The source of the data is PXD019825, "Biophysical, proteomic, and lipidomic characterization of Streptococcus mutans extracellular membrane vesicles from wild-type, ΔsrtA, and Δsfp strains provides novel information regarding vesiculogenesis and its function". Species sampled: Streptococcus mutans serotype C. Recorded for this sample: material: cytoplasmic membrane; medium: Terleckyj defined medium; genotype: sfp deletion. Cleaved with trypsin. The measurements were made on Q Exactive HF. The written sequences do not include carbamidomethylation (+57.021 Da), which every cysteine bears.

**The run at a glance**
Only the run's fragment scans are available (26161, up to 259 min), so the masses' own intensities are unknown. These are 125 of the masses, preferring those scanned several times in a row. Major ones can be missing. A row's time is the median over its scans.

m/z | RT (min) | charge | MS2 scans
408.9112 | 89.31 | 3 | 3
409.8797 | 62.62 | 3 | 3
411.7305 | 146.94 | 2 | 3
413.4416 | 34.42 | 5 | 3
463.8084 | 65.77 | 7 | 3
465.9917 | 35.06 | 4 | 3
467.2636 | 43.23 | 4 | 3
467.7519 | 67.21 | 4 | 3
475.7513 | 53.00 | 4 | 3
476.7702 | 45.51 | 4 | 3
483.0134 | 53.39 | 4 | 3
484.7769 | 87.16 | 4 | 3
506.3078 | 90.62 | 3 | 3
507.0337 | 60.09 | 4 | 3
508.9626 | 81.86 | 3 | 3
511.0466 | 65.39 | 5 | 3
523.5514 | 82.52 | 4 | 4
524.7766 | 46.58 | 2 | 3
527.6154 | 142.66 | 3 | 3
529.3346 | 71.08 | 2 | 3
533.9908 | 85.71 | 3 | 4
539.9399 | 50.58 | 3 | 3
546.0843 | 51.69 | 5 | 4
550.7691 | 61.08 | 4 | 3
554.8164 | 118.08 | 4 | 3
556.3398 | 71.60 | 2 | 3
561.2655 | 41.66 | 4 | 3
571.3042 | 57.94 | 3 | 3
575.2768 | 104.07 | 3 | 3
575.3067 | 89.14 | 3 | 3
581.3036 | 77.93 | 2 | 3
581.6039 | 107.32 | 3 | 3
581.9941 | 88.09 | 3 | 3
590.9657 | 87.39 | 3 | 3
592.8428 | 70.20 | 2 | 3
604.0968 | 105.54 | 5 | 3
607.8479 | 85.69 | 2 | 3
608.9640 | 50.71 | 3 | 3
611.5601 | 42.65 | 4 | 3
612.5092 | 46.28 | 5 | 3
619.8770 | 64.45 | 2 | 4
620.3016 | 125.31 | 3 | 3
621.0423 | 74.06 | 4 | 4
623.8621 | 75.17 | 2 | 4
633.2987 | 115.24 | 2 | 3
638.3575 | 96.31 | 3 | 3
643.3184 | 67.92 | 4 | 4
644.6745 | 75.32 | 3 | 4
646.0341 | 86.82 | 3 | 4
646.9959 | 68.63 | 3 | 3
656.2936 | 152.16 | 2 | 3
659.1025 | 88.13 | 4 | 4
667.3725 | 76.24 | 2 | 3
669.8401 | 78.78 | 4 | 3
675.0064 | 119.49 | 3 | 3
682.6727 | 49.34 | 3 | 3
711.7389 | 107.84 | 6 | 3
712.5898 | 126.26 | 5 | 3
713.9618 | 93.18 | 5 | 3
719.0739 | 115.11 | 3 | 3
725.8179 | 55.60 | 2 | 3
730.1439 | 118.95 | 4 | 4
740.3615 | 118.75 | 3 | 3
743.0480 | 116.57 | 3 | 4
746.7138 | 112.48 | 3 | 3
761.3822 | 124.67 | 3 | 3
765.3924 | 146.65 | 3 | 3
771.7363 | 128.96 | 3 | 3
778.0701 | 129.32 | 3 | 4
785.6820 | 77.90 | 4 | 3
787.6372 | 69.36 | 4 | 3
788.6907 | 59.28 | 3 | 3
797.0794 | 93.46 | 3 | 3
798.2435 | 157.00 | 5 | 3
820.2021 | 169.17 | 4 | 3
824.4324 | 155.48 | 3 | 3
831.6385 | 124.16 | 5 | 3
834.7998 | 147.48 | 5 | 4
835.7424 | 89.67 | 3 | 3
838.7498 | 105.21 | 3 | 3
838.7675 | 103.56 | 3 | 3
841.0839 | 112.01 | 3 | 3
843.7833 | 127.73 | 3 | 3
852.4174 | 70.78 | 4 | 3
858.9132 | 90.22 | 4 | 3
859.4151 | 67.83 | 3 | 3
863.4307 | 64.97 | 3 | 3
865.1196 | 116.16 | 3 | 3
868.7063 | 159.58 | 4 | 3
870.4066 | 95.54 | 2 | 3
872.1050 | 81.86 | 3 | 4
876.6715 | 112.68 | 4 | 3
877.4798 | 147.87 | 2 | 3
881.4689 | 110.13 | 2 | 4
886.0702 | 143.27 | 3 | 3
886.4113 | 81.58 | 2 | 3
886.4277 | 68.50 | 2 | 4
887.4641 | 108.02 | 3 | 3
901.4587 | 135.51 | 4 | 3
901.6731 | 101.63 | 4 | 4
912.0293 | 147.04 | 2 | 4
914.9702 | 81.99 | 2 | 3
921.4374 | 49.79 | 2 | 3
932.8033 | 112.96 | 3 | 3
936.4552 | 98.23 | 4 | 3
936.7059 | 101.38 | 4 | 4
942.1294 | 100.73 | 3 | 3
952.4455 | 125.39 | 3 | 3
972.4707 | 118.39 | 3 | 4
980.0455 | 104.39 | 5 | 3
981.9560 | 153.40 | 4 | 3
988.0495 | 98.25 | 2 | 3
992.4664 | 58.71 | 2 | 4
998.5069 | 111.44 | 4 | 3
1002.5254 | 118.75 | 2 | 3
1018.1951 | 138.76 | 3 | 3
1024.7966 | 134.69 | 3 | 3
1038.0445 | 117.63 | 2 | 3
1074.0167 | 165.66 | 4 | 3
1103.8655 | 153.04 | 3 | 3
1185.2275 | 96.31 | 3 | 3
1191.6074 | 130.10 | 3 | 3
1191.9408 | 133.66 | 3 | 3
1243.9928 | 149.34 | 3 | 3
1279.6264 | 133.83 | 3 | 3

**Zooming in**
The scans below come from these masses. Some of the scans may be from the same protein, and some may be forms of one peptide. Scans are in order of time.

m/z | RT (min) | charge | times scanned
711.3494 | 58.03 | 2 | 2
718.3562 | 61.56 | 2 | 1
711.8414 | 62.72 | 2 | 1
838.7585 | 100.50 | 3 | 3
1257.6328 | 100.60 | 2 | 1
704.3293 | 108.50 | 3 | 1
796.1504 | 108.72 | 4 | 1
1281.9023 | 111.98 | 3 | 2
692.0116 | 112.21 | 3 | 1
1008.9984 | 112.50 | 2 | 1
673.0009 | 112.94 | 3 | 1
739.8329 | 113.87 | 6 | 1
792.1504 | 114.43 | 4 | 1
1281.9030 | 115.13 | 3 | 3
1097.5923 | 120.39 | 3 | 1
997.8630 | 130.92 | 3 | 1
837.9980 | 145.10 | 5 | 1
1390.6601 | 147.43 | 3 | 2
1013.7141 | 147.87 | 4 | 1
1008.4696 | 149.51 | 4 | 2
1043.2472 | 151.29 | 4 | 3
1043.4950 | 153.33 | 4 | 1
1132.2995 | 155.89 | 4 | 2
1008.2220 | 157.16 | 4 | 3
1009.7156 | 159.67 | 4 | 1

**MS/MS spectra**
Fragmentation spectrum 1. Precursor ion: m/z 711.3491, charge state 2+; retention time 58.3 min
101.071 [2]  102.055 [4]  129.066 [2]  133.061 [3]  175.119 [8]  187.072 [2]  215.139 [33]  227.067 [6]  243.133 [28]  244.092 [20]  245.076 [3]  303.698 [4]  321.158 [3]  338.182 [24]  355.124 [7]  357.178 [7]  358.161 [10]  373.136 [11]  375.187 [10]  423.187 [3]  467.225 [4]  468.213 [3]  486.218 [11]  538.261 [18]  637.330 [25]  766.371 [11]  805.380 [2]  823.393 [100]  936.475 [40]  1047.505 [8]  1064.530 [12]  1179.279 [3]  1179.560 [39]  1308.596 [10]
Fragment annotation:
101.071 → Q immonium
102.055 → E immonium
175.119 → y1+
187.072 → int(GE)
215.139 → a2+
227.067 → int(ED-H2O)
243.133 → b2+
244.092 → int(DQ)
245.076 → int(ED)
321.158 → y2-NH3+
338.182 → y2+
355.124 → int(EDQ-H2O)
357.178 → int(DQL)
358.161 → b3+
373.136 → int(EDQ)
467.225 → y3+
486.218 → b4+
538.261 → y4+
637.330 → y5+
766.371 → y6+
805.380 → y7-H2O+
823.393 → y7+
936.475 → y8+
1047.505 → y9-NH3+
1064.530 → y9+
1179.560 → y10+
1308.596 → y11+
Best candidate: IEDQLGEVAEYR
Probability: 99%

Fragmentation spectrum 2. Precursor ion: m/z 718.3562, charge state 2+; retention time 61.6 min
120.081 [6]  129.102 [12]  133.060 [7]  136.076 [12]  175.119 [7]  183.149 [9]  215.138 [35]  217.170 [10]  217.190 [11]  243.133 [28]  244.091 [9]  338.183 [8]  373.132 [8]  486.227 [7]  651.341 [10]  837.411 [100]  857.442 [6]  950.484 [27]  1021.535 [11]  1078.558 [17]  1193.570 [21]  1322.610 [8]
Compared with scan 1, the neutral mass is about 14.01 Da heavier. The peaks in common include scan 1's b2+, b4+, y1+ and y2+. Moved by the same mass: that scan's y5+ to 651.341, y7+ to 837.411, y8+ to 950.484, y9+ to 1078.558, y10+ to 1193.570.
Fragment annotation:
136.076 → Y immonium
175.119 → y1+
215.138 → a2+
243.133 → b2+
244.091 → int(DQ)
338.183 → y2+
373.132 → int(EDQ)
486.227 → b4+
651.341 → y5+
837.411 → y7+
950.484 → y8+
1078.558 → y9+
1193.570 → y10+
1322.610 → y11+
Best candidate: IEDQLGEVAE(me)YR
Probability: 80%
Competing matches: IEDQLGE(me)VAEYR - 5%; other - 15%
These differ only in where the modification sits.

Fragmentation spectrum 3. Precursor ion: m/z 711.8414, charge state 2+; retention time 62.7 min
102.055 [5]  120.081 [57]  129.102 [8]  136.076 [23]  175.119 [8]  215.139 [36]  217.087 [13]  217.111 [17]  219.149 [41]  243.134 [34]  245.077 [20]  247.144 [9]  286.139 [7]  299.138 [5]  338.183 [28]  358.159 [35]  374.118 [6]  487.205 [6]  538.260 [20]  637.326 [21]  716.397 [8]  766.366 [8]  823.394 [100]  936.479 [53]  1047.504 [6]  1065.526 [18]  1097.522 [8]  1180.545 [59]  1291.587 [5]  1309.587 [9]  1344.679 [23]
Compared with scan 1, this peptide measures about 0.98 Da heavier. The peaks in common include scan 1's b3+, y1+, y2+, y4+, y5+, y6+, y7+ and y8+. Moved by the same mass: that scan's b4+ to 487.205, y9+ to 1065.526, y10+ to 1180.545, y11+ to 1309.587.
Fragment annotation:
102.055 → E immonium
136.076 → Y immonium
175.119 → y1+
215.139 → a2+
243.134 → b2+
245.077 → int(ED)
286.139 → int(GEV)
338.183 → y2+
358.159 → b3+
374.118 → int(EDQ(deam))
487.205 → b4+
538.260 → y4+
637.326 → y5+
766.366 → y6+
823.394 → y7+
936.479 → y8+
1047.504 → y9-H2O+
1065.526 → y9+
1180.545 → y10+
1291.587 → y11-H2O+
1309.587 → y11+
Best candidate: IEDQ(deam)LGEVAEYR
Probability: 99%

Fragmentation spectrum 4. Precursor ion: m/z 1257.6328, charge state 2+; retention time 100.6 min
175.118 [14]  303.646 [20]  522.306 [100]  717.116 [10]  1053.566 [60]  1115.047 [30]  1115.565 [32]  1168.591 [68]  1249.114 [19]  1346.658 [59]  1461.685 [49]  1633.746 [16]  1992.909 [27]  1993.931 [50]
Fragment annotation:
175.118 → y1+
522.306 → y4+
1053.566 → b10+
1115.047 → y19++
1168.591 → b11+
1249.114 → prec-NH3++
1346.658 → y11+
1461.685 → y12+
1633.746 → y14+
Best candidate: LGDRVQLVGDDFFVTNTDYLAR
Probability: 90%

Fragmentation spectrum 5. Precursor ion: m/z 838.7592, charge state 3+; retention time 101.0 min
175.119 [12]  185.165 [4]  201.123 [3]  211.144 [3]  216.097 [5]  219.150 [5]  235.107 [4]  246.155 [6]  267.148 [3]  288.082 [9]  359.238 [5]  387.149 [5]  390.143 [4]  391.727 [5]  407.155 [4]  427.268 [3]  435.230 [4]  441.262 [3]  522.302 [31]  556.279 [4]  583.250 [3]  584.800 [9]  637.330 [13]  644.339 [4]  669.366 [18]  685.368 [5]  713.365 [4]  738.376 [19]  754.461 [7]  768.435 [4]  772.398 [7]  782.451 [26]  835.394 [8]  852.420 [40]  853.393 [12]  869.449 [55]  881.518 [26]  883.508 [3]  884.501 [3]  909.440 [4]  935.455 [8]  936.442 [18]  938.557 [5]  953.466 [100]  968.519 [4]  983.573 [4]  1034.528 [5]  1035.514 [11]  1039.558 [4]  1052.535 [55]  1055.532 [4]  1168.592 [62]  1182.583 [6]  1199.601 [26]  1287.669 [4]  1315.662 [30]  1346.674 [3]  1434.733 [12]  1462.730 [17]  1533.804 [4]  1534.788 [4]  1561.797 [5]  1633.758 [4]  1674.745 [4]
Same neutral mass as scan 4, in a different charge state and at about the same time. The peaks in common include scan 4's b11+, y1+, y4+, y11+ and y14+.
Fragment annotation:
175.119 → y1+
201.123 → int(VT)
216.097 → int(TN)
246.155 → y2+
288.082 → int(GDD)
359.238 → y3+
387.149 → int(VGDD)
391.727 → b7++
441.262 → b8++
522.302 → y4+
584.800 → b11++
637.330 → y5+
669.366 → b6+
738.376 → y6+
772.398 → b14-H2O++
782.451 → b7+
835.394 → y7-NH3+
852.420 → y7+
881.518 → b8+
935.455 → y8-H2O+
936.442 → y8-NH3+
953.466 → y8+
1034.528 → y9-H2O+
1035.514 → y9-NH3+
1052.535 → y9+
1168.592 → b11+
1182.583 → y10-NH3+
1199.601 → y10+
1287.669 → a12+
1315.662 → b12+
1346.674 → y11+
1434.733 → a13+
1462.730 → b13+
1533.804 → a14+
1561.797 → b14+
1633.758 → y14+
Best candidate: LGDRVQLVGDDFFVTNTDYLAR
Probability: 99%

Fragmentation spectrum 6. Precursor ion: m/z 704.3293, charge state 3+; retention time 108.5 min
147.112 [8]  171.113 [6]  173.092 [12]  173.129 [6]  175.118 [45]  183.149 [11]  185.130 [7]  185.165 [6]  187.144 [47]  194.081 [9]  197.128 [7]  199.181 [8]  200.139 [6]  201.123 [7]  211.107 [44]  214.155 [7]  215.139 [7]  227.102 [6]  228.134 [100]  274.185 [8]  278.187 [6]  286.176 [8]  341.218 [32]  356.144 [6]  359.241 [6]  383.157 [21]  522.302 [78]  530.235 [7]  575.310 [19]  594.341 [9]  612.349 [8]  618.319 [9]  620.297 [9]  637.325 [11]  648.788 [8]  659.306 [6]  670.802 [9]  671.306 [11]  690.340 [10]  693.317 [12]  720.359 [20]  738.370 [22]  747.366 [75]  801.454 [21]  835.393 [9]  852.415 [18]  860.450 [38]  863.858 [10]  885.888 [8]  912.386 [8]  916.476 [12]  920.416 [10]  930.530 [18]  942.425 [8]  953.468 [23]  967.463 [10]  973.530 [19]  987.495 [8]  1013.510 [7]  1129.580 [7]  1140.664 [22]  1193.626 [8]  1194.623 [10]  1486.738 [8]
Compared with scan 5, this peptide measures about 403.29 Da lighter. The peaks in common include that scan's y1+, y3+, y4+, y5+, y6+, y7+ and y8+. Moved by the same mass: that scan's b12+ to 912.386 (b8+ here).
Fragment annotation:
173.129 → int(VT-CO)
175.118 → y1+
185.130 → int(LA)
200.139 → a2+
201.123 → int(VT)
211.107 → b2-NH3+
228.134 → b2+
341.218 → b3+
359.241 → y3+
522.302 → y4+
620.297 → y5-NH3+
637.325 → y5+
671.306 → y17+++
720.359 → y6-H2O+
738.370 → y6+
835.393 → y7-NH3+
852.415 → y7+
885.888 → y15++
912.386 → b8+
942.425 → y16++
953.468 → y8+
Best candidate: VQLVGDDFFVTNTDYLAR with a calcium ion in place of two protons (+37.947 Da) (unlocalised)
Probability: 90%

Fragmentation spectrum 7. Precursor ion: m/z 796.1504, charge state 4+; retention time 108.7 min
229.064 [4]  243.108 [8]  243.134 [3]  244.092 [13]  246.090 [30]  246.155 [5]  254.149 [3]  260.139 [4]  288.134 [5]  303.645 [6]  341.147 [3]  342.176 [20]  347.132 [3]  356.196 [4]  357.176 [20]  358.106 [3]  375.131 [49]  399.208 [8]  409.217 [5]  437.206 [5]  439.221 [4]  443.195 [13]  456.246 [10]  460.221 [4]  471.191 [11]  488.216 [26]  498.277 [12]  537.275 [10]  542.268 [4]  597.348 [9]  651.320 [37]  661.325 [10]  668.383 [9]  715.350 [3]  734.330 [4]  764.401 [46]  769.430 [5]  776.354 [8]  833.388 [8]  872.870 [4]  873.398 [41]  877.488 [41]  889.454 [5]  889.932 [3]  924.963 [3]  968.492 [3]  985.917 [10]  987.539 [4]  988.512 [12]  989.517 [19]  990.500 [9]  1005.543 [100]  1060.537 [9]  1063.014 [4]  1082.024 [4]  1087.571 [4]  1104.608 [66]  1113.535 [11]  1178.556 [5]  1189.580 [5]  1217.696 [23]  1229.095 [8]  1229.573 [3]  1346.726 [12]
Fragment annotation:
342.176 → b3+
399.208 → y3+
498.277 → y4+
597.348 → y5+
668.383 → y6+
769.430 → y7+
889.454 → y16++
924.963 → y17++
989.517 → y9+
1060.537 → y10+
1063.014 → y19++
1113.535 → y20++
1189.580 → y11+
Best candidate: VNQIGTLTETFEAIEM(ox)AKEAGYTAVVSHR
Probability: 90%

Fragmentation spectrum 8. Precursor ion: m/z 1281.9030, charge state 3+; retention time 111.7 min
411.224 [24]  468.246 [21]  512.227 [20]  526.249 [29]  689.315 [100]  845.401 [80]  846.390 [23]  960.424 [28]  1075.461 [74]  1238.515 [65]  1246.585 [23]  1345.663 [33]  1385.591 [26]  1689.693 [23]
Fragment annotation:
411.224 → y3+
468.246 → b5-H2O+
526.249 → y4+
689.315 → y5+
845.401 → y7+
960.424 → y8+
1075.461 → y9+
1238.515 → y10+
1246.585 → b12+
1345.663 → b13+
1385.591 → y11+
Best candidate: AIETAGYKPGEEVFLGFDCASSEFYDN(deam)GVYDYTK
Probability: 85%
Competing matches: other - 15%

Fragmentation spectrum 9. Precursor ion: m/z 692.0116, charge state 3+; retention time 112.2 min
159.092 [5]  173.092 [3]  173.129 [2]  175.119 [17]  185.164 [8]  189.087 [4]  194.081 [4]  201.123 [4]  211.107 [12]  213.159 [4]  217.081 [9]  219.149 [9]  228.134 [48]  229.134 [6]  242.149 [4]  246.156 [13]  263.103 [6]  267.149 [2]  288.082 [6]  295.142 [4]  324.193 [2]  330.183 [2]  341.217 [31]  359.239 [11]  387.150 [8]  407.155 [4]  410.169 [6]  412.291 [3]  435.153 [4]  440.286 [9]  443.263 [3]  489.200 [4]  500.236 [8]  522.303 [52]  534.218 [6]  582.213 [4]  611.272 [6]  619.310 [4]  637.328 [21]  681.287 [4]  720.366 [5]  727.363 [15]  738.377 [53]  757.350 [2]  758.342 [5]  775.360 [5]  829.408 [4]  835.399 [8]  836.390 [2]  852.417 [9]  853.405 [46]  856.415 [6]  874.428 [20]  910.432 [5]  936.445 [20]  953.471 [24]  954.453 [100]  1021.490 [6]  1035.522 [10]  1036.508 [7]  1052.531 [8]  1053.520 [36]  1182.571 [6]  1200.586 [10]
Relative to scan 6, the neutral mass is about 36.95 Da lighter. Recurring here: that scan's b2+, b3+, y1+, y3+, y4+, y5+ and y6+.
Fragment annotation:
173.129 → int(VT-CO)
175.119 → y1+
185.164 → int(LV-CO)
189.087 → int(TN(deam)-CO)
201.123 → int(VT)
211.107 → b2-NH3+
213.159 → int(LV)
217.081 → int(TN(deam))
228.134 → b2+
242.149 → int(QL)
246.156 → y2+
263.103 → int(DF)
267.149 → int(FF-CO)
288.082 → int(GDD)
295.142 → int(FF)
324.193 → b3-NH3+
341.217 → b3+
359.239 → y3+
387.150 → int(VGDD)
410.169 → int(DFF)
412.291 → a4+
435.153 → int(GDDF)
440.286 → b4+
522.303 → y4+
637.328 → y5+
720.366 → y6-H2O+
727.363 → b7+
738.377 → y6+
835.399 → y7-H2O+
853.405 → y7+
856.415 → b8-H2O+
874.428 → b8+
936.445 → y8-H2O+
954.453 → y8+
1021.490 → b9+
1053.520 → y9+
1182.571 → y10-H2O+
1200.586 → y10+
Best candidate: VQLVGDDFFVTN(deam)TDYLAR
Probability: 99%

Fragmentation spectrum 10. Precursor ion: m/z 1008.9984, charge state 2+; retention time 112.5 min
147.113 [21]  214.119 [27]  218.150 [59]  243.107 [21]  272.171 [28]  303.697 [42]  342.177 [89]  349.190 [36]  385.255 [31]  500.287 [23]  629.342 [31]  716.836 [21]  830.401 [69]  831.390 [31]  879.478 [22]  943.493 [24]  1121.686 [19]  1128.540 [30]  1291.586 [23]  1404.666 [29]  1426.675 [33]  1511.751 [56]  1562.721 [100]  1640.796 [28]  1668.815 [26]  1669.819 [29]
Fragment annotation:
147.113 → y1+
214.119 → b2+
218.150 → y2+
243.107 → int(NQ)
342.177 → b3+
349.190 → y3+
1291.586 → y11+
1404.666 → y12+
1426.675 → b13+
1562.721 → y14+
1668.815 → b15+
1669.819 → b15+ iso1
Best candidate: VNQIGTLTETFEAIEMAK and a sodium ion in place of a proton (+21.982 Da), position not fixed by the fragments
Probability: 90%

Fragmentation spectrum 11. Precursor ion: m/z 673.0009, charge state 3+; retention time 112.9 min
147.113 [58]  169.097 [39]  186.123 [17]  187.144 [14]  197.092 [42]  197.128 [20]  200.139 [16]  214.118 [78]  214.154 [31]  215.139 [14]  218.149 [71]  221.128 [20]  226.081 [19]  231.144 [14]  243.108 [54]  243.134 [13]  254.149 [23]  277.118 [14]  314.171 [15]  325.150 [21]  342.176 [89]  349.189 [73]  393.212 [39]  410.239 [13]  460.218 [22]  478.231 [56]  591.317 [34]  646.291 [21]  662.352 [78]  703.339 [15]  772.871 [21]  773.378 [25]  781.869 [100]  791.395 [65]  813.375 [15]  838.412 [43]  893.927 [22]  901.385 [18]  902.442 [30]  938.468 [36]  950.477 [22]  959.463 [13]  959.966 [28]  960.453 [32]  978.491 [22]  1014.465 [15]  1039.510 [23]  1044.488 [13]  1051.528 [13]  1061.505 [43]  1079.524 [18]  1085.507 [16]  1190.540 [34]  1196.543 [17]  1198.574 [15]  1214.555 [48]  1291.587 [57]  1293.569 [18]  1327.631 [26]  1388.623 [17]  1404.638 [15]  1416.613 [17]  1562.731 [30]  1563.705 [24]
Same neutral mass as scan 10, in a different charge state and at about the same time. Recurring here: scan 10's b2+, b3+, y1+, y2+, y3+, y11+ and y14+.
Fragment annotation:
147.113 → y1+
186.123 → a2+
187.144 → int(TL-CO)
197.092 → b2-NH3+
197.128 → int(TL-H2O)
200.139 → y2-H2O+
214.118 → b2+
215.139 → int(TL)
218.149 → y2+
243.108 → int(NQ)
243.134 → int(IE)
277.118 → int(FE)
314.171 → int(EAI)
325.150 → b3-NH3+
342.176 → b3+
349.189 → y3+
460.218 → y4-H2O+
478.231 → y4+
591.317 → y5+
646.291 → y11++
662.352 → y6+
772.871 → y14-H2O++
773.378 → y7-H2O+
781.869 → y14++
791.395 → y7+
838.412 → y15++
893.927 → y16-NH3++
902.442 → y16++
938.468 → y8+
959.463 → y17++
959.966 → y17++ iso1
978.491 → b9+
1039.510 → y9+
1079.524 → b10+
1190.540 → y10+
1291.587 → y11+
1562.731 → y14+
Best candidate: VNQIGTLTETFEAIEMAK with a sodium ion in place of a proton (+21.982 Da); the site is not settled
Probability: 90%

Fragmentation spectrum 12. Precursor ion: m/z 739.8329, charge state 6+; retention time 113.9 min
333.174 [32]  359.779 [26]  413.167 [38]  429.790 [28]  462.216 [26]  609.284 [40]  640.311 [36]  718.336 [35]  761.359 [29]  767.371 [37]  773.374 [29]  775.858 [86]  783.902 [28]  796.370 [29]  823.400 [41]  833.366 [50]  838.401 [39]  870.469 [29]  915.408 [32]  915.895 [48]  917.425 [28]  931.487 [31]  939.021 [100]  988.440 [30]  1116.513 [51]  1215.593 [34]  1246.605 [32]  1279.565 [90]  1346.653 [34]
Against scan 8, the neutral mass is about 590.27 Da heavier. The peaks in common include scan 8's b12+. Moved by the same mass: scan 8's y4+ to 1116.513 (y9+ here), y5+ to 1279.565 (y10+ here).
Fragment annotation:
333.174 → y3+
413.167 → int(PGEE)
462.216 → y4+
609.284 → y5+
718.336 → y12++
775.858 → y13++
823.400 → b16-NH3++
833.366 → y14++
931.487 → b9+
988.440 → y16++
1116.513 → y9+
1246.605 → b12+
1279.565 → y10+
Best candidate: AIETAGYKPGEEVFLGFDCASSEFYDN(deam)GVYDYTKFEGEK
Probability: 85%
Competing matches: other - 15%

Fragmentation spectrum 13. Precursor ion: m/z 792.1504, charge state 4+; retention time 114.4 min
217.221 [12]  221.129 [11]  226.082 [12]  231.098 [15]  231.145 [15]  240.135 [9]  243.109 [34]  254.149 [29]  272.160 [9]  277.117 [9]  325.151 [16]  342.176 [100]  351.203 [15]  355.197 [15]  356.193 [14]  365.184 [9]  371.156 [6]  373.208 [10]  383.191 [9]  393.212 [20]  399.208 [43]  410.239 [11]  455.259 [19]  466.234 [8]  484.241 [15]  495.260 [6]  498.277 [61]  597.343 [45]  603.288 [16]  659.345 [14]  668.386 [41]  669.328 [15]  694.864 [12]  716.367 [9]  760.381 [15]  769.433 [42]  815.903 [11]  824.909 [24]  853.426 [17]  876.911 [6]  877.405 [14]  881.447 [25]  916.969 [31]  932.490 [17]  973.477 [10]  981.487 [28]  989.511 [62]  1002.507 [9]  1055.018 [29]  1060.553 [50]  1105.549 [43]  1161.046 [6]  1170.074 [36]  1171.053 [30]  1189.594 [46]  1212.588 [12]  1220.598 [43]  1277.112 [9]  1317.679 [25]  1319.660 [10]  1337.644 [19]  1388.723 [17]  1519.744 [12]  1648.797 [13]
Against scan 7, this peptide measures about 16.00 Da lighter. The peaks in common include scan 7's y3+, y4+, y5+, y6+, y7+, y9+, y10+ and y11+. Shifted by that mass, divided by the ion's charge: scan 7's y16++ to 881.447, y17++ to 916.969, y19++ to 1055.018, y20++ to 1105.549.
Fragment annotation:
231.098 → int(TE)
243.109 → int(NQ)
254.149 → int(IGT-H2O)
272.160 → int(IGT)
277.117 → int(FE)
325.151 → b3-NH3+
342.176 → b3+
356.193 → int(NQI)
373.208 → int(GTLT)
399.208 → y3+
455.259 → b4+
495.260 → y9++
498.277 → y4+
597.343 → y5+
659.345 → y12++
668.386 → y6+
694.864 → y13++
760.381 → y14++
769.433 → y7+
815.903 → y15-H2O++
824.909 → y15++
881.447 → y16++
916.969 → y17++
932.490 → y8+
981.487 → y18++
989.511 → y9+
1055.018 → y19++
1060.553 → y10+
1105.549 → y20++
1161.046 → y21-H2O++
1170.074 → y21++
1189.594 → y11+
1220.598 → y22++
1277.112 → y23++
1317.679 → y12+
1388.723 → y13+
1519.744 → y14+
1648.797 → y15+
Best candidate: VNQIGTLTETFEAIEMAKEAGYTAVVSHR
Probability: 99%

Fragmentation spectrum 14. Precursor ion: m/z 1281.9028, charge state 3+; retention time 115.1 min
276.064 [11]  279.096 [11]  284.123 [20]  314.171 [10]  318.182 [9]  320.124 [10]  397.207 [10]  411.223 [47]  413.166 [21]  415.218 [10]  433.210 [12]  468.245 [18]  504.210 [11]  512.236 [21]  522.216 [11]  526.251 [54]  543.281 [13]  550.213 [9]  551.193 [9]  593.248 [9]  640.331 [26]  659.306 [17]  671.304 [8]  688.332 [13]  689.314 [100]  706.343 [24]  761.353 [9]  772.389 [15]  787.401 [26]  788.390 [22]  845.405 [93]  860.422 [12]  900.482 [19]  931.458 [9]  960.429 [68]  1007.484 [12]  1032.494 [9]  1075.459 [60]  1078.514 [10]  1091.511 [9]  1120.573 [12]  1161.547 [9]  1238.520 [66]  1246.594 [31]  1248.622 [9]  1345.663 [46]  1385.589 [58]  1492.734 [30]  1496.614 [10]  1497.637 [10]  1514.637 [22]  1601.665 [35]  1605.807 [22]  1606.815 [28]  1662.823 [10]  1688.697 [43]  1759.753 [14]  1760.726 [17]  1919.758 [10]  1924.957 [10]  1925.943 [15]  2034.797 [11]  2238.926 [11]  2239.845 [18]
The same precursor as scan 8, but 3 min later. The peaks in common include scan 8's y3+, y4+, y5+, y7+, y8+, y9+, y10+ and y11+.
Fragment annotation:
276.064 → int(DC)
279.096 → int(YD)
284.123 → int(PGE)
314.171 → b3+
318.182 → int(FLG)
320.124 → int(GFD)
397.207 → b4-H2O+
411.223 → y3+
413.166 → int(PGEE)
415.218 → b4+
433.210 → int(LGFD)
468.245 → b5-H2O+
512.236 → int(PGEEV)
526.251 → y4+
543.281 → b6+
659.306 → int(PGEEVF)
671.304 → y5-H2O+
688.332 → b7-H2O+
689.314 → y5+
706.343 → b7+
788.390 → y6+
845.405 → y7+
960.429 → y8+
1075.459 → y9+
1078.514 → b20++
1238.520 → y10+
1246.594 → b12+
1345.663 → b13+
1385.589 → y11+
1492.734 → b14+
1496.614 → y12-H2O+
1514.637 → y12+
1601.665 → y13+
1605.807 → b15+
1606.815 → b15+ iso1
1662.823 → b16+
1688.697 → y14+
1759.753 → y15+
1919.758 → y16+
2034.797 → y17+
Best candidate: AIETAGYKPGEEVFLGFDCASSEFYDN(deam)GVYDYTK
Probability: 99%

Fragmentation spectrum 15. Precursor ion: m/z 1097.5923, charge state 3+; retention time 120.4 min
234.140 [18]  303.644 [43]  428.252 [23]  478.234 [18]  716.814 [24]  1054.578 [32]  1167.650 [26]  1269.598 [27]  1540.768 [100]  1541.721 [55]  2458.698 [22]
Fragment annotation:
428.252 → b4+
478.234 → y4+
1054.578 → b11+
1167.650 → b12+
1269.598 → y11+
1540.768 → y14+
Best candidate: GIKEGAANSILIKVNQIGTLTETFEAIEMAK with an M+1 precursor
Probability: 35%
Competing matches: GIKEGAANSILIKVN(deam)QIGTLTETFEAIEMAK - 20%; other - 45%
Either deamidation, or the instrument picked a heavier isotope.

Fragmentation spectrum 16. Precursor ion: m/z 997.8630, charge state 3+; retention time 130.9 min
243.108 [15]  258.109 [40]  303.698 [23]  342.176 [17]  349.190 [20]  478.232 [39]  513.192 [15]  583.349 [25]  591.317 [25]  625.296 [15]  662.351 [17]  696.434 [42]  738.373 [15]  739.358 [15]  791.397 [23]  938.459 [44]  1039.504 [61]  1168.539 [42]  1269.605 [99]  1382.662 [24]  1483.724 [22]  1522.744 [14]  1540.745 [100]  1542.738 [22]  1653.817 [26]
Against scan 11, this peptide measures about 974.59 Da heavier. The peaks in common include scan 11's y3+, y4+, y5+, y6+, y7+, y8+ and y9+.
Fragment annotation:
243.108 → int(NQ)
258.109 → b3+
342.176 → int(VNQ)
349.190 → y3+
478.232 → y4+
513.192 → b6-NH3+
591.317 → y5+
625.296 → b7-H2O+
662.351 → y6+
738.373 → b8-H2O+
739.358 → b8-NH3+
791.397 → y7+
938.459 → y8+
1039.504 → y9+
1168.539 → y10+
1269.605 → y11+
1382.662 → y12+
1483.724 → y13+
1522.744 → y14-H2O+
1540.745 → y14+
1653.817 → y15+
Best candidate: EGAANSILIKVNQIGTLTETFEAIEMAK
Probability: 99%

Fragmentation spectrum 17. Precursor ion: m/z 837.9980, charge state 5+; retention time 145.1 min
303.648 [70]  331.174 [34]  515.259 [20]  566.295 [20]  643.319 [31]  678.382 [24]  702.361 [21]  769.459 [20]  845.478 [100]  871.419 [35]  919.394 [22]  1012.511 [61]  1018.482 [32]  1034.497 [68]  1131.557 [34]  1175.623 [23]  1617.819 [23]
Fragment annotation:
515.259 → b5+
643.319 → b6+
1034.497 → b9+
1617.819 → b14+
Best candidate: RSAAEQIDYIEELVNKYPIITIEDAM(ox)DENDWDGWK
Probability: 60%
Competing matches: other - 40%

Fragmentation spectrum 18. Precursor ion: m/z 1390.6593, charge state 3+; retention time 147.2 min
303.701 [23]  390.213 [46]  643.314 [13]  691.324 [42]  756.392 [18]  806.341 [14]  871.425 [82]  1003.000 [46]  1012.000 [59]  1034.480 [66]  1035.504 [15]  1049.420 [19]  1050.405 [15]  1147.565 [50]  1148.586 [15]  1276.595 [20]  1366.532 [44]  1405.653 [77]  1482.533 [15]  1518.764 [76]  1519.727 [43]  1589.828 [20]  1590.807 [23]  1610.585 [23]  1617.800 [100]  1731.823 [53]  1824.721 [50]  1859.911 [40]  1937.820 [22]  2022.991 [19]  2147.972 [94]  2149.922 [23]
Fragment annotation:
390.213 → y3+
643.314 → b6+
691.324 → y5+
756.392 → b7+
806.341 → y6+
871.425 → b8+
1003.000 → b17-H2O++
1012.000 → b17++
1034.480 → b9+
1049.420 → y8+
1147.565 → b10+
1276.595 → b11+
1366.532 → y11+
1405.653 → b12+
1518.764 → b13+
1610.585 → y13+
1617.800 → b14+
1731.823 → b15+
1824.721 → y15+
1859.911 → b16+
1937.820 → y16+
2022.991 → b17+
2147.972 → y18+
Best candidate: RSAAEQIDYIEELVNKYPIITIEDAMDENDWDGWK
Probability: 99%

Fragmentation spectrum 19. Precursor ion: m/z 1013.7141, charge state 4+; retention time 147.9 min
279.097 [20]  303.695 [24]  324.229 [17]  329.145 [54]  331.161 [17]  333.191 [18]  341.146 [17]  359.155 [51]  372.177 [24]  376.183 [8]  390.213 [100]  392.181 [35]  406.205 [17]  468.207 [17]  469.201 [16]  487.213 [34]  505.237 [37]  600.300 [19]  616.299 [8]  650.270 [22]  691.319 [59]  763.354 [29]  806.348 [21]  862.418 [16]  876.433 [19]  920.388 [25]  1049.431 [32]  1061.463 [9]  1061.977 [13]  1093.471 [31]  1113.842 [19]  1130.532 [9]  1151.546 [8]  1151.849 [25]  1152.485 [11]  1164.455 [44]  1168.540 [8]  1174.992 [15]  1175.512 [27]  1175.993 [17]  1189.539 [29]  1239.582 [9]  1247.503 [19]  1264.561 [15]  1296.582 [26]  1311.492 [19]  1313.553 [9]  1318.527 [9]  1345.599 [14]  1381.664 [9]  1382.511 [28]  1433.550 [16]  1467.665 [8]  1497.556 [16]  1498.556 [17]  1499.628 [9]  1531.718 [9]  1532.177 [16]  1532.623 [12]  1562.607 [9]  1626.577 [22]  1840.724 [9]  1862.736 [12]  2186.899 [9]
Fragment annotation: no ion series assigned
Best candidate: no peptide assigned

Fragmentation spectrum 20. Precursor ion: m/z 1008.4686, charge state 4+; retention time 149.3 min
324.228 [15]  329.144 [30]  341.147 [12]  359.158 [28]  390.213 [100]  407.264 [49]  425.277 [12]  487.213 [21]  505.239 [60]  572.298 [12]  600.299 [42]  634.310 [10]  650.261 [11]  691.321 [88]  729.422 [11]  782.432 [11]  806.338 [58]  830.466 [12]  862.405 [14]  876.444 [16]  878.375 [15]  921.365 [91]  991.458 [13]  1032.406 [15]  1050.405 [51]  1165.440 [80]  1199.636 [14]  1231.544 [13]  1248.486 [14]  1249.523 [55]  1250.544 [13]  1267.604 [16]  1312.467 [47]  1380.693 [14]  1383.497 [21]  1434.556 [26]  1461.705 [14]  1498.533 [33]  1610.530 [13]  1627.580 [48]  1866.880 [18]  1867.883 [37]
Against scan 18, the neutral mass is about 139.11 Da lighter. Shared peaks include scan 18's y3+, y5+ and y6+.
Fragment annotation:
324.228 → int(PII)
329.144 → int(AEQ)
341.147 → b4-H2O+
359.158 → b4+
390.213 → y3+
487.213 → b5+
505.239 → y4+
572.298 → a6+
600.299 → b6+
691.321 → y5+
806.338 → y6+
878.375 → b8+
921.365 → y7+
991.458 → b9+
1032.406 → y8-H2O+
1050.405 → y8+
1165.440 → y9+
1231.544 → b11-H2O+
1312.467 → y10+
1383.497 → y11+
1461.705 → b13+
1498.533 → y12+
1610.530 → y13-NH3+
1627.580 → y13+
1866.880 → b16+
1867.883 → b16+ iso1
Best candidate: SAAEQIDYIEELVNKYPIITIEDAM(ox)DEN(deam)DWDGWK
Probability: 98%

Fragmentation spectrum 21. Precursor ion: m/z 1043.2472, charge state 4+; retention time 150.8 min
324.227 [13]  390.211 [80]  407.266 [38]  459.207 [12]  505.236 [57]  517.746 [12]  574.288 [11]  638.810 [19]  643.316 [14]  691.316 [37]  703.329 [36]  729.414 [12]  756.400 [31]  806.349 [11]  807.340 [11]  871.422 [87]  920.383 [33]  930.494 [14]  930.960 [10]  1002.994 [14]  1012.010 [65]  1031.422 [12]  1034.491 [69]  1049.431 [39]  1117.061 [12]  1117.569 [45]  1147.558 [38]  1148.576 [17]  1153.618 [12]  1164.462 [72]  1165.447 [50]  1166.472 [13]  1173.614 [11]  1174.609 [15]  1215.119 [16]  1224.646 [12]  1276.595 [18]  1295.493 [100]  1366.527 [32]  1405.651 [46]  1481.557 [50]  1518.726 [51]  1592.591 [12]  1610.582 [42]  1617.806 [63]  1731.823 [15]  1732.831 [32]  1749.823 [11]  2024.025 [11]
The same neutral mass as scan 18, at another charge, but 4 min later. Shared peaks include scan 18's b15+, b17++, y3+, y5+, y6+, y8+, y11+ and y13+.
Fragment annotation:
324.227 → int(PII)
390.211 → y3+
459.207 → int(TIED)
505.236 → y4+
517.746 → b9++
574.288 → b10++
638.810 → b11++
643.316 → b6+
691.316 → y5+
703.329 → b12++
756.400 → b7+
806.349 → y6+
871.422 → b8+
920.383 → y7+
930.494 → b16++
1002.994 → b17-H2O++
1012.010 → b17++
1031.422 → y8-H2O+
1034.491 → b9+
1049.431 → y8+
1117.061 → b19++
1147.558 → b10+
1164.462 → y9+
1173.614 → b20++
1215.119 → b21-H2O++
1276.595 → b11+
1295.493 → y10+
1366.527 → y11+
1405.651 → b12+
1481.557 → y12+
1518.726 → b13+
1592.591 → y13-H2O+
1610.582 → y13+
1617.806 → b14+
1731.823 → b15+
Best candidate: RSAAEQIDYIEELVNKYPIITIEDAMDENDWDGWK
Probability: 99%

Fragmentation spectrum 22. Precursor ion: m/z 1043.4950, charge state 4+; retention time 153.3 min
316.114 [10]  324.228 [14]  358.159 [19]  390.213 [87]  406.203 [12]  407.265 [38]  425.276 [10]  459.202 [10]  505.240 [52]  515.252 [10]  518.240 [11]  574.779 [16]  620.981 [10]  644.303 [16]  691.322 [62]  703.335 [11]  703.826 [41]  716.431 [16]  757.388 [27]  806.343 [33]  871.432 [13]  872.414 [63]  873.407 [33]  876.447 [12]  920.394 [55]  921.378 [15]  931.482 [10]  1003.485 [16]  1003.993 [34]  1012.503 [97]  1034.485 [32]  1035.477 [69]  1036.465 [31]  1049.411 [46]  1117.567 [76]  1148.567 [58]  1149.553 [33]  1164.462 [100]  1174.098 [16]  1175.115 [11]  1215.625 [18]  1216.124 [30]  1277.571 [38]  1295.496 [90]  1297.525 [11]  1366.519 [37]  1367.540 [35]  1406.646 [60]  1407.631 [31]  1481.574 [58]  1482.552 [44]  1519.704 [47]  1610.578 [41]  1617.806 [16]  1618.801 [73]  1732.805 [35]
Against scan 21, this peptide measures about 0.99 Da heavier. Recurring here: that scan's y6+, y7+, y8+, y9+, y10+, y11+, y12+ and y13+. Moved by the same mass, divided by the ion's charge: scan 21's b6+ to 644.303, b7+ to 757.388, b8+ to 872.414, b9+ to 1035.477, b9++ to 518.240.
Fragment annotation:
316.114 → int(EDA)
324.228 → int(PII)
358.159 → int(Q(deam)ID)
390.213 → y3+
425.276 → int(PIIT)
505.240 → y4+
515.252 → b5+
518.240 → b9++
574.779 → b10++
620.981 → b16+++
644.303 → b6+
691.322 → y5+
703.826 → b12++
757.388 → b7+
806.343 → y6+
872.414 → b8+
920.394 → y7+
1003.485 → b17-H2O++
1003.993 → b17-NH3++
1012.503 → b17++
1035.477 → b9+
1049.411 → y8+
1117.567 → b19++
1148.567 → b10+
1164.462 → y9+
1174.098 → b20++
1215.625 → b21-H2O++
1216.124 → b21-NH3++
1295.496 → y10+
1366.519 → y11+
1406.646 → b12+
1481.574 → y12+
1519.704 → b13+
1610.578 → y13+
1617.806 → b28-NH3++
1618.801 → b14+
1732.805 → b15+
Best candidate: RSAAEQ(deam)IDYIEELVNKYPIITIEDAMDENDWDGWK
Probability: 95%

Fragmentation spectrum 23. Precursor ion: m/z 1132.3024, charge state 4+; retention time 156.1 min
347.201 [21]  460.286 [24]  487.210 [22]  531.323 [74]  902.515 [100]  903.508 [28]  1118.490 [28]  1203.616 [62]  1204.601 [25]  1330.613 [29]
Fragment annotation:
347.201 → y3+
460.286 → y4+
487.210 → b5+
531.323 → y5+
902.515 → y8+
1118.490 → y19++
1203.616 → y10+
1330.613 → y23++
Best candidate: SAAEQIDYIEELVNKYPIITIEDAMDENDWDGWKALTAR
Probability: 60%
Competing matches: other - 40%

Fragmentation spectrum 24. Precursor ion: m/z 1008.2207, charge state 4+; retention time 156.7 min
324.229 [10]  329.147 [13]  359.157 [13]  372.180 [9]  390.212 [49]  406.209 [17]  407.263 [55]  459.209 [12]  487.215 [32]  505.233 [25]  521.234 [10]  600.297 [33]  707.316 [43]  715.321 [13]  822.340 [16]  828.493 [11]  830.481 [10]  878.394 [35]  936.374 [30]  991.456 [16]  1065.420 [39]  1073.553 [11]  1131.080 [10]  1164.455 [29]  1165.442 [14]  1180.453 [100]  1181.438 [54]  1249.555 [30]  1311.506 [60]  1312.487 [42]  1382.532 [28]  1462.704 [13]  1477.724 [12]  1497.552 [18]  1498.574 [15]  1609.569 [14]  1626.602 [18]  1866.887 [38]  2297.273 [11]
Against scan 20, this peptide measures about 0.99 Da lighter. Recurring here: scan 20's b4+, b5+, b6+, b8+, b9+ and b16+. Shifted by that mass: that scan's y11+ to 1382.532, y12+ to 1497.552, y13+ to 1626.602.
Fragment annotation:
324.229 → int(PII)
329.147 → int(AEQ)
359.157 → b4+
406.209 → y3+
459.209 → int(TIED)
487.215 → b5+
521.234 → y4+
600.297 → b6+
707.316 → y5+
715.321 → b7+
822.340 → y6+
878.394 → b8+
936.374 → y7+
991.456 → b9+
1065.420 → y8+
1180.453 → y9+
1249.555 → b11+
1311.506 → y10+
1382.532 → y11+
1497.552 → y12+
1609.569 → y13-NH3+
1626.602 → y13+
1866.887 → b16+
Best candidate: SAAEQIDYIEELVNKYPIITIEDAMDENDWDGW(ox)K
Probability: 60%
Competing matches: SAAEQIDYIEELVNKYPIITIEDAMDENDW(ox)DGWK - 40%
These differ only in where the modification sits.

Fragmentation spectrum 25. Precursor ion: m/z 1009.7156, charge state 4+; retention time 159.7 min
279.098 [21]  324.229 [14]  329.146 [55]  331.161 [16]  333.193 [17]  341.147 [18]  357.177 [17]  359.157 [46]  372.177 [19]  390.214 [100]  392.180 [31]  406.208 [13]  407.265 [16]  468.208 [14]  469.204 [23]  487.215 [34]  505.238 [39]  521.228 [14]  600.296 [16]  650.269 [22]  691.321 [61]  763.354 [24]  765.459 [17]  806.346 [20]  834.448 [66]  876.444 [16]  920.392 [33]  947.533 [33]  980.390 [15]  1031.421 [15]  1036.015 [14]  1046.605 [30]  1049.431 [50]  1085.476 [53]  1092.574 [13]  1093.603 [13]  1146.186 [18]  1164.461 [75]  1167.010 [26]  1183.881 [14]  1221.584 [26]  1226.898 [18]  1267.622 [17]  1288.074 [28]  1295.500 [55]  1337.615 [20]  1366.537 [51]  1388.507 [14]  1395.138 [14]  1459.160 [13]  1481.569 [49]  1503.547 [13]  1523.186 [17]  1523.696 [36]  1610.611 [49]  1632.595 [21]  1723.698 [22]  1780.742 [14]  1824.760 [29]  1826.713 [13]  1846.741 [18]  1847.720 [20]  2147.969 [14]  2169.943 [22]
Compared with scan 18, the neutral mass is about 134.12 Da lighter. The peaks in common include scan 18's y3+, y5+, y6+, y8+ and y11+.
Fragment annotation:
279.098 → int(DY)
324.229 → int(PII)
329.146 → int(AEQ)
331.161 → a4+
333.193 → y2+
341.147 → b4-H2O+
357.177 → int(QID)
359.157 → b4+
372.177 → int(IEE)
390.214 → y3+
392.180 → int(IDY)
406.208 → int(NKY)
469.204 → b5-H2O+
487.215 → b5+
505.238 → y4+
521.228 → int(DYIE)
600.296 → b6+
691.321 → y5+
806.346 → y6+
920.392 → y7+
1031.421 → y8-H2O+
1049.431 → y8+
1085.476 → y18++
1146.186 → y28+++
1164.461 → y9+
1167.010 → y19++
1183.881 → y29+++
1288.074 → y21++
1295.500 → y10+
1337.615 → y22++
1366.537 → y11+
1481.569 → y12+
1523.186 → y25++
1523.696 → y25++ iso1
1632.595 → y13+
1846.741 → y15+
2169.943 → y18+
Best candidate: SAAEQIDYIEELVNKYPIITIEDAMDENDWDGWK plus a sodium ion in place of a proton (+21.982 Da), site not determined
Probability: 90%

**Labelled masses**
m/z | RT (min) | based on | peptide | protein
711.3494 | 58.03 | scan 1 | IEDQLGEVAEYR | eno
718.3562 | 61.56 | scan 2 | IEDQLGEVAE(me)YR (site uncertain) | eno
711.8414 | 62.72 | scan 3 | IEDQ(deam)LGEVAEYR | eno
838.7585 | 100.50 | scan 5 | LGDRVQLVGDDFFVTNTDYLAR | eno
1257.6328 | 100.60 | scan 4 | LGDRVQLVGDDFFVTNTDYLAR | eno
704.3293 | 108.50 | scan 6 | VQLVGDDFFVTNTDYLAR plus a calcium ion in place of two protons (+37.947 Da), site not determined | eno
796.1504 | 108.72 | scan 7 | VNQIGTLTETFEAIEM(ox)AKEAGYTAVVSHR | eno
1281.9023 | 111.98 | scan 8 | AIETAGYKPGEEVFLGFDCASSEFYDN(deam)GVYDYTK | eno
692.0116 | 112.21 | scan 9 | VQLVGDDFFVTN(deam)TDYLAR | eno
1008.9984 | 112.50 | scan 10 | VNQIGTLTETFEAIEMAK with a sodium ion in place of a proton (+21.982 Da) (unlocalised) | eno
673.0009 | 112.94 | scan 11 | VNQIGTLTETFEAIEMAK plus a sodium ion in place of a proton (+21.982 Da), site not determined | eno
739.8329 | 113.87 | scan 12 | AIETAGYKPGEEVFLGFDCASSEFYDN(deam)GVYDYTKFEGEK | eno
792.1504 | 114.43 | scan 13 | VNQIGTLTETFEAIEMAKEAGYTAVVSHR | eno
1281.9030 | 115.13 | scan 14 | AIETAGYKPGEEVFLGFDCASSEFYDN(deam)GVYDYTK | eno
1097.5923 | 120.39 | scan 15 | GIKEGAANSILIKVNQIGTLTETFEAIEMAK with an M+1 precursor (only a guess) | eno, if the peptide is right
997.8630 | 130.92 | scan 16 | EGAANSILIKVNQIGTLTETFEAIEMAK | eno
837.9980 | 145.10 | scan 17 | RSAAEQIDYIEELVNKYPIITIEDAM(ox)DENDWDGWK (uncertain) | eno, if the peptide is right
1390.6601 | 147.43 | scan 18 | RSAAEQIDYIEELVNKYPIITIEDAMDENDWDGWK | eno
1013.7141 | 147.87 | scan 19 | unlabelled | -
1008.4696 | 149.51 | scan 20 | SAAEQIDYIEELVNKYPIITIEDAM(ox)DEN(deam)DWDGWK | eno
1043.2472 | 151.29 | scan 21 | RSAAEQIDYIEELVNKYPIITIEDAMDENDWDGWK | eno
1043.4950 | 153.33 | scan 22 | RSAAEQ(deam)IDYIEELVNKYPIITIEDAMDENDWDGWK | eno
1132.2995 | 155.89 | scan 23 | SAAEQIDYIEELVNKYPIITIEDAMDENDWDGWKALTAR (uncertain) | eno, if the peptide is right
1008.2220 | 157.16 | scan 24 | SAAEQIDYIEELVNKYPIITIEDAMDENDWDGW(ox)K (site uncertain) | eno
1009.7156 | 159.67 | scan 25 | SAAEQIDYIEELVNKYPIITIEDAMDENDWDGWK with a sodium ion in place of a proton (+21.982 Da); the site is not settled | eno

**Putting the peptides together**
- Scans 1, 2, 3, 4, 5, 6, 7, 8, 9, 10, 11, 12, 13, 14, 16, 18, 20, 21, 22, 24 and 25: 10 peptides of Enolase (eno, Q8DTS9). These scans cover residues 225-263, 267-301, 307-328, 332-370 and 411-422 of its 432 residues. Scans 15, 17 and 23 may belong here too.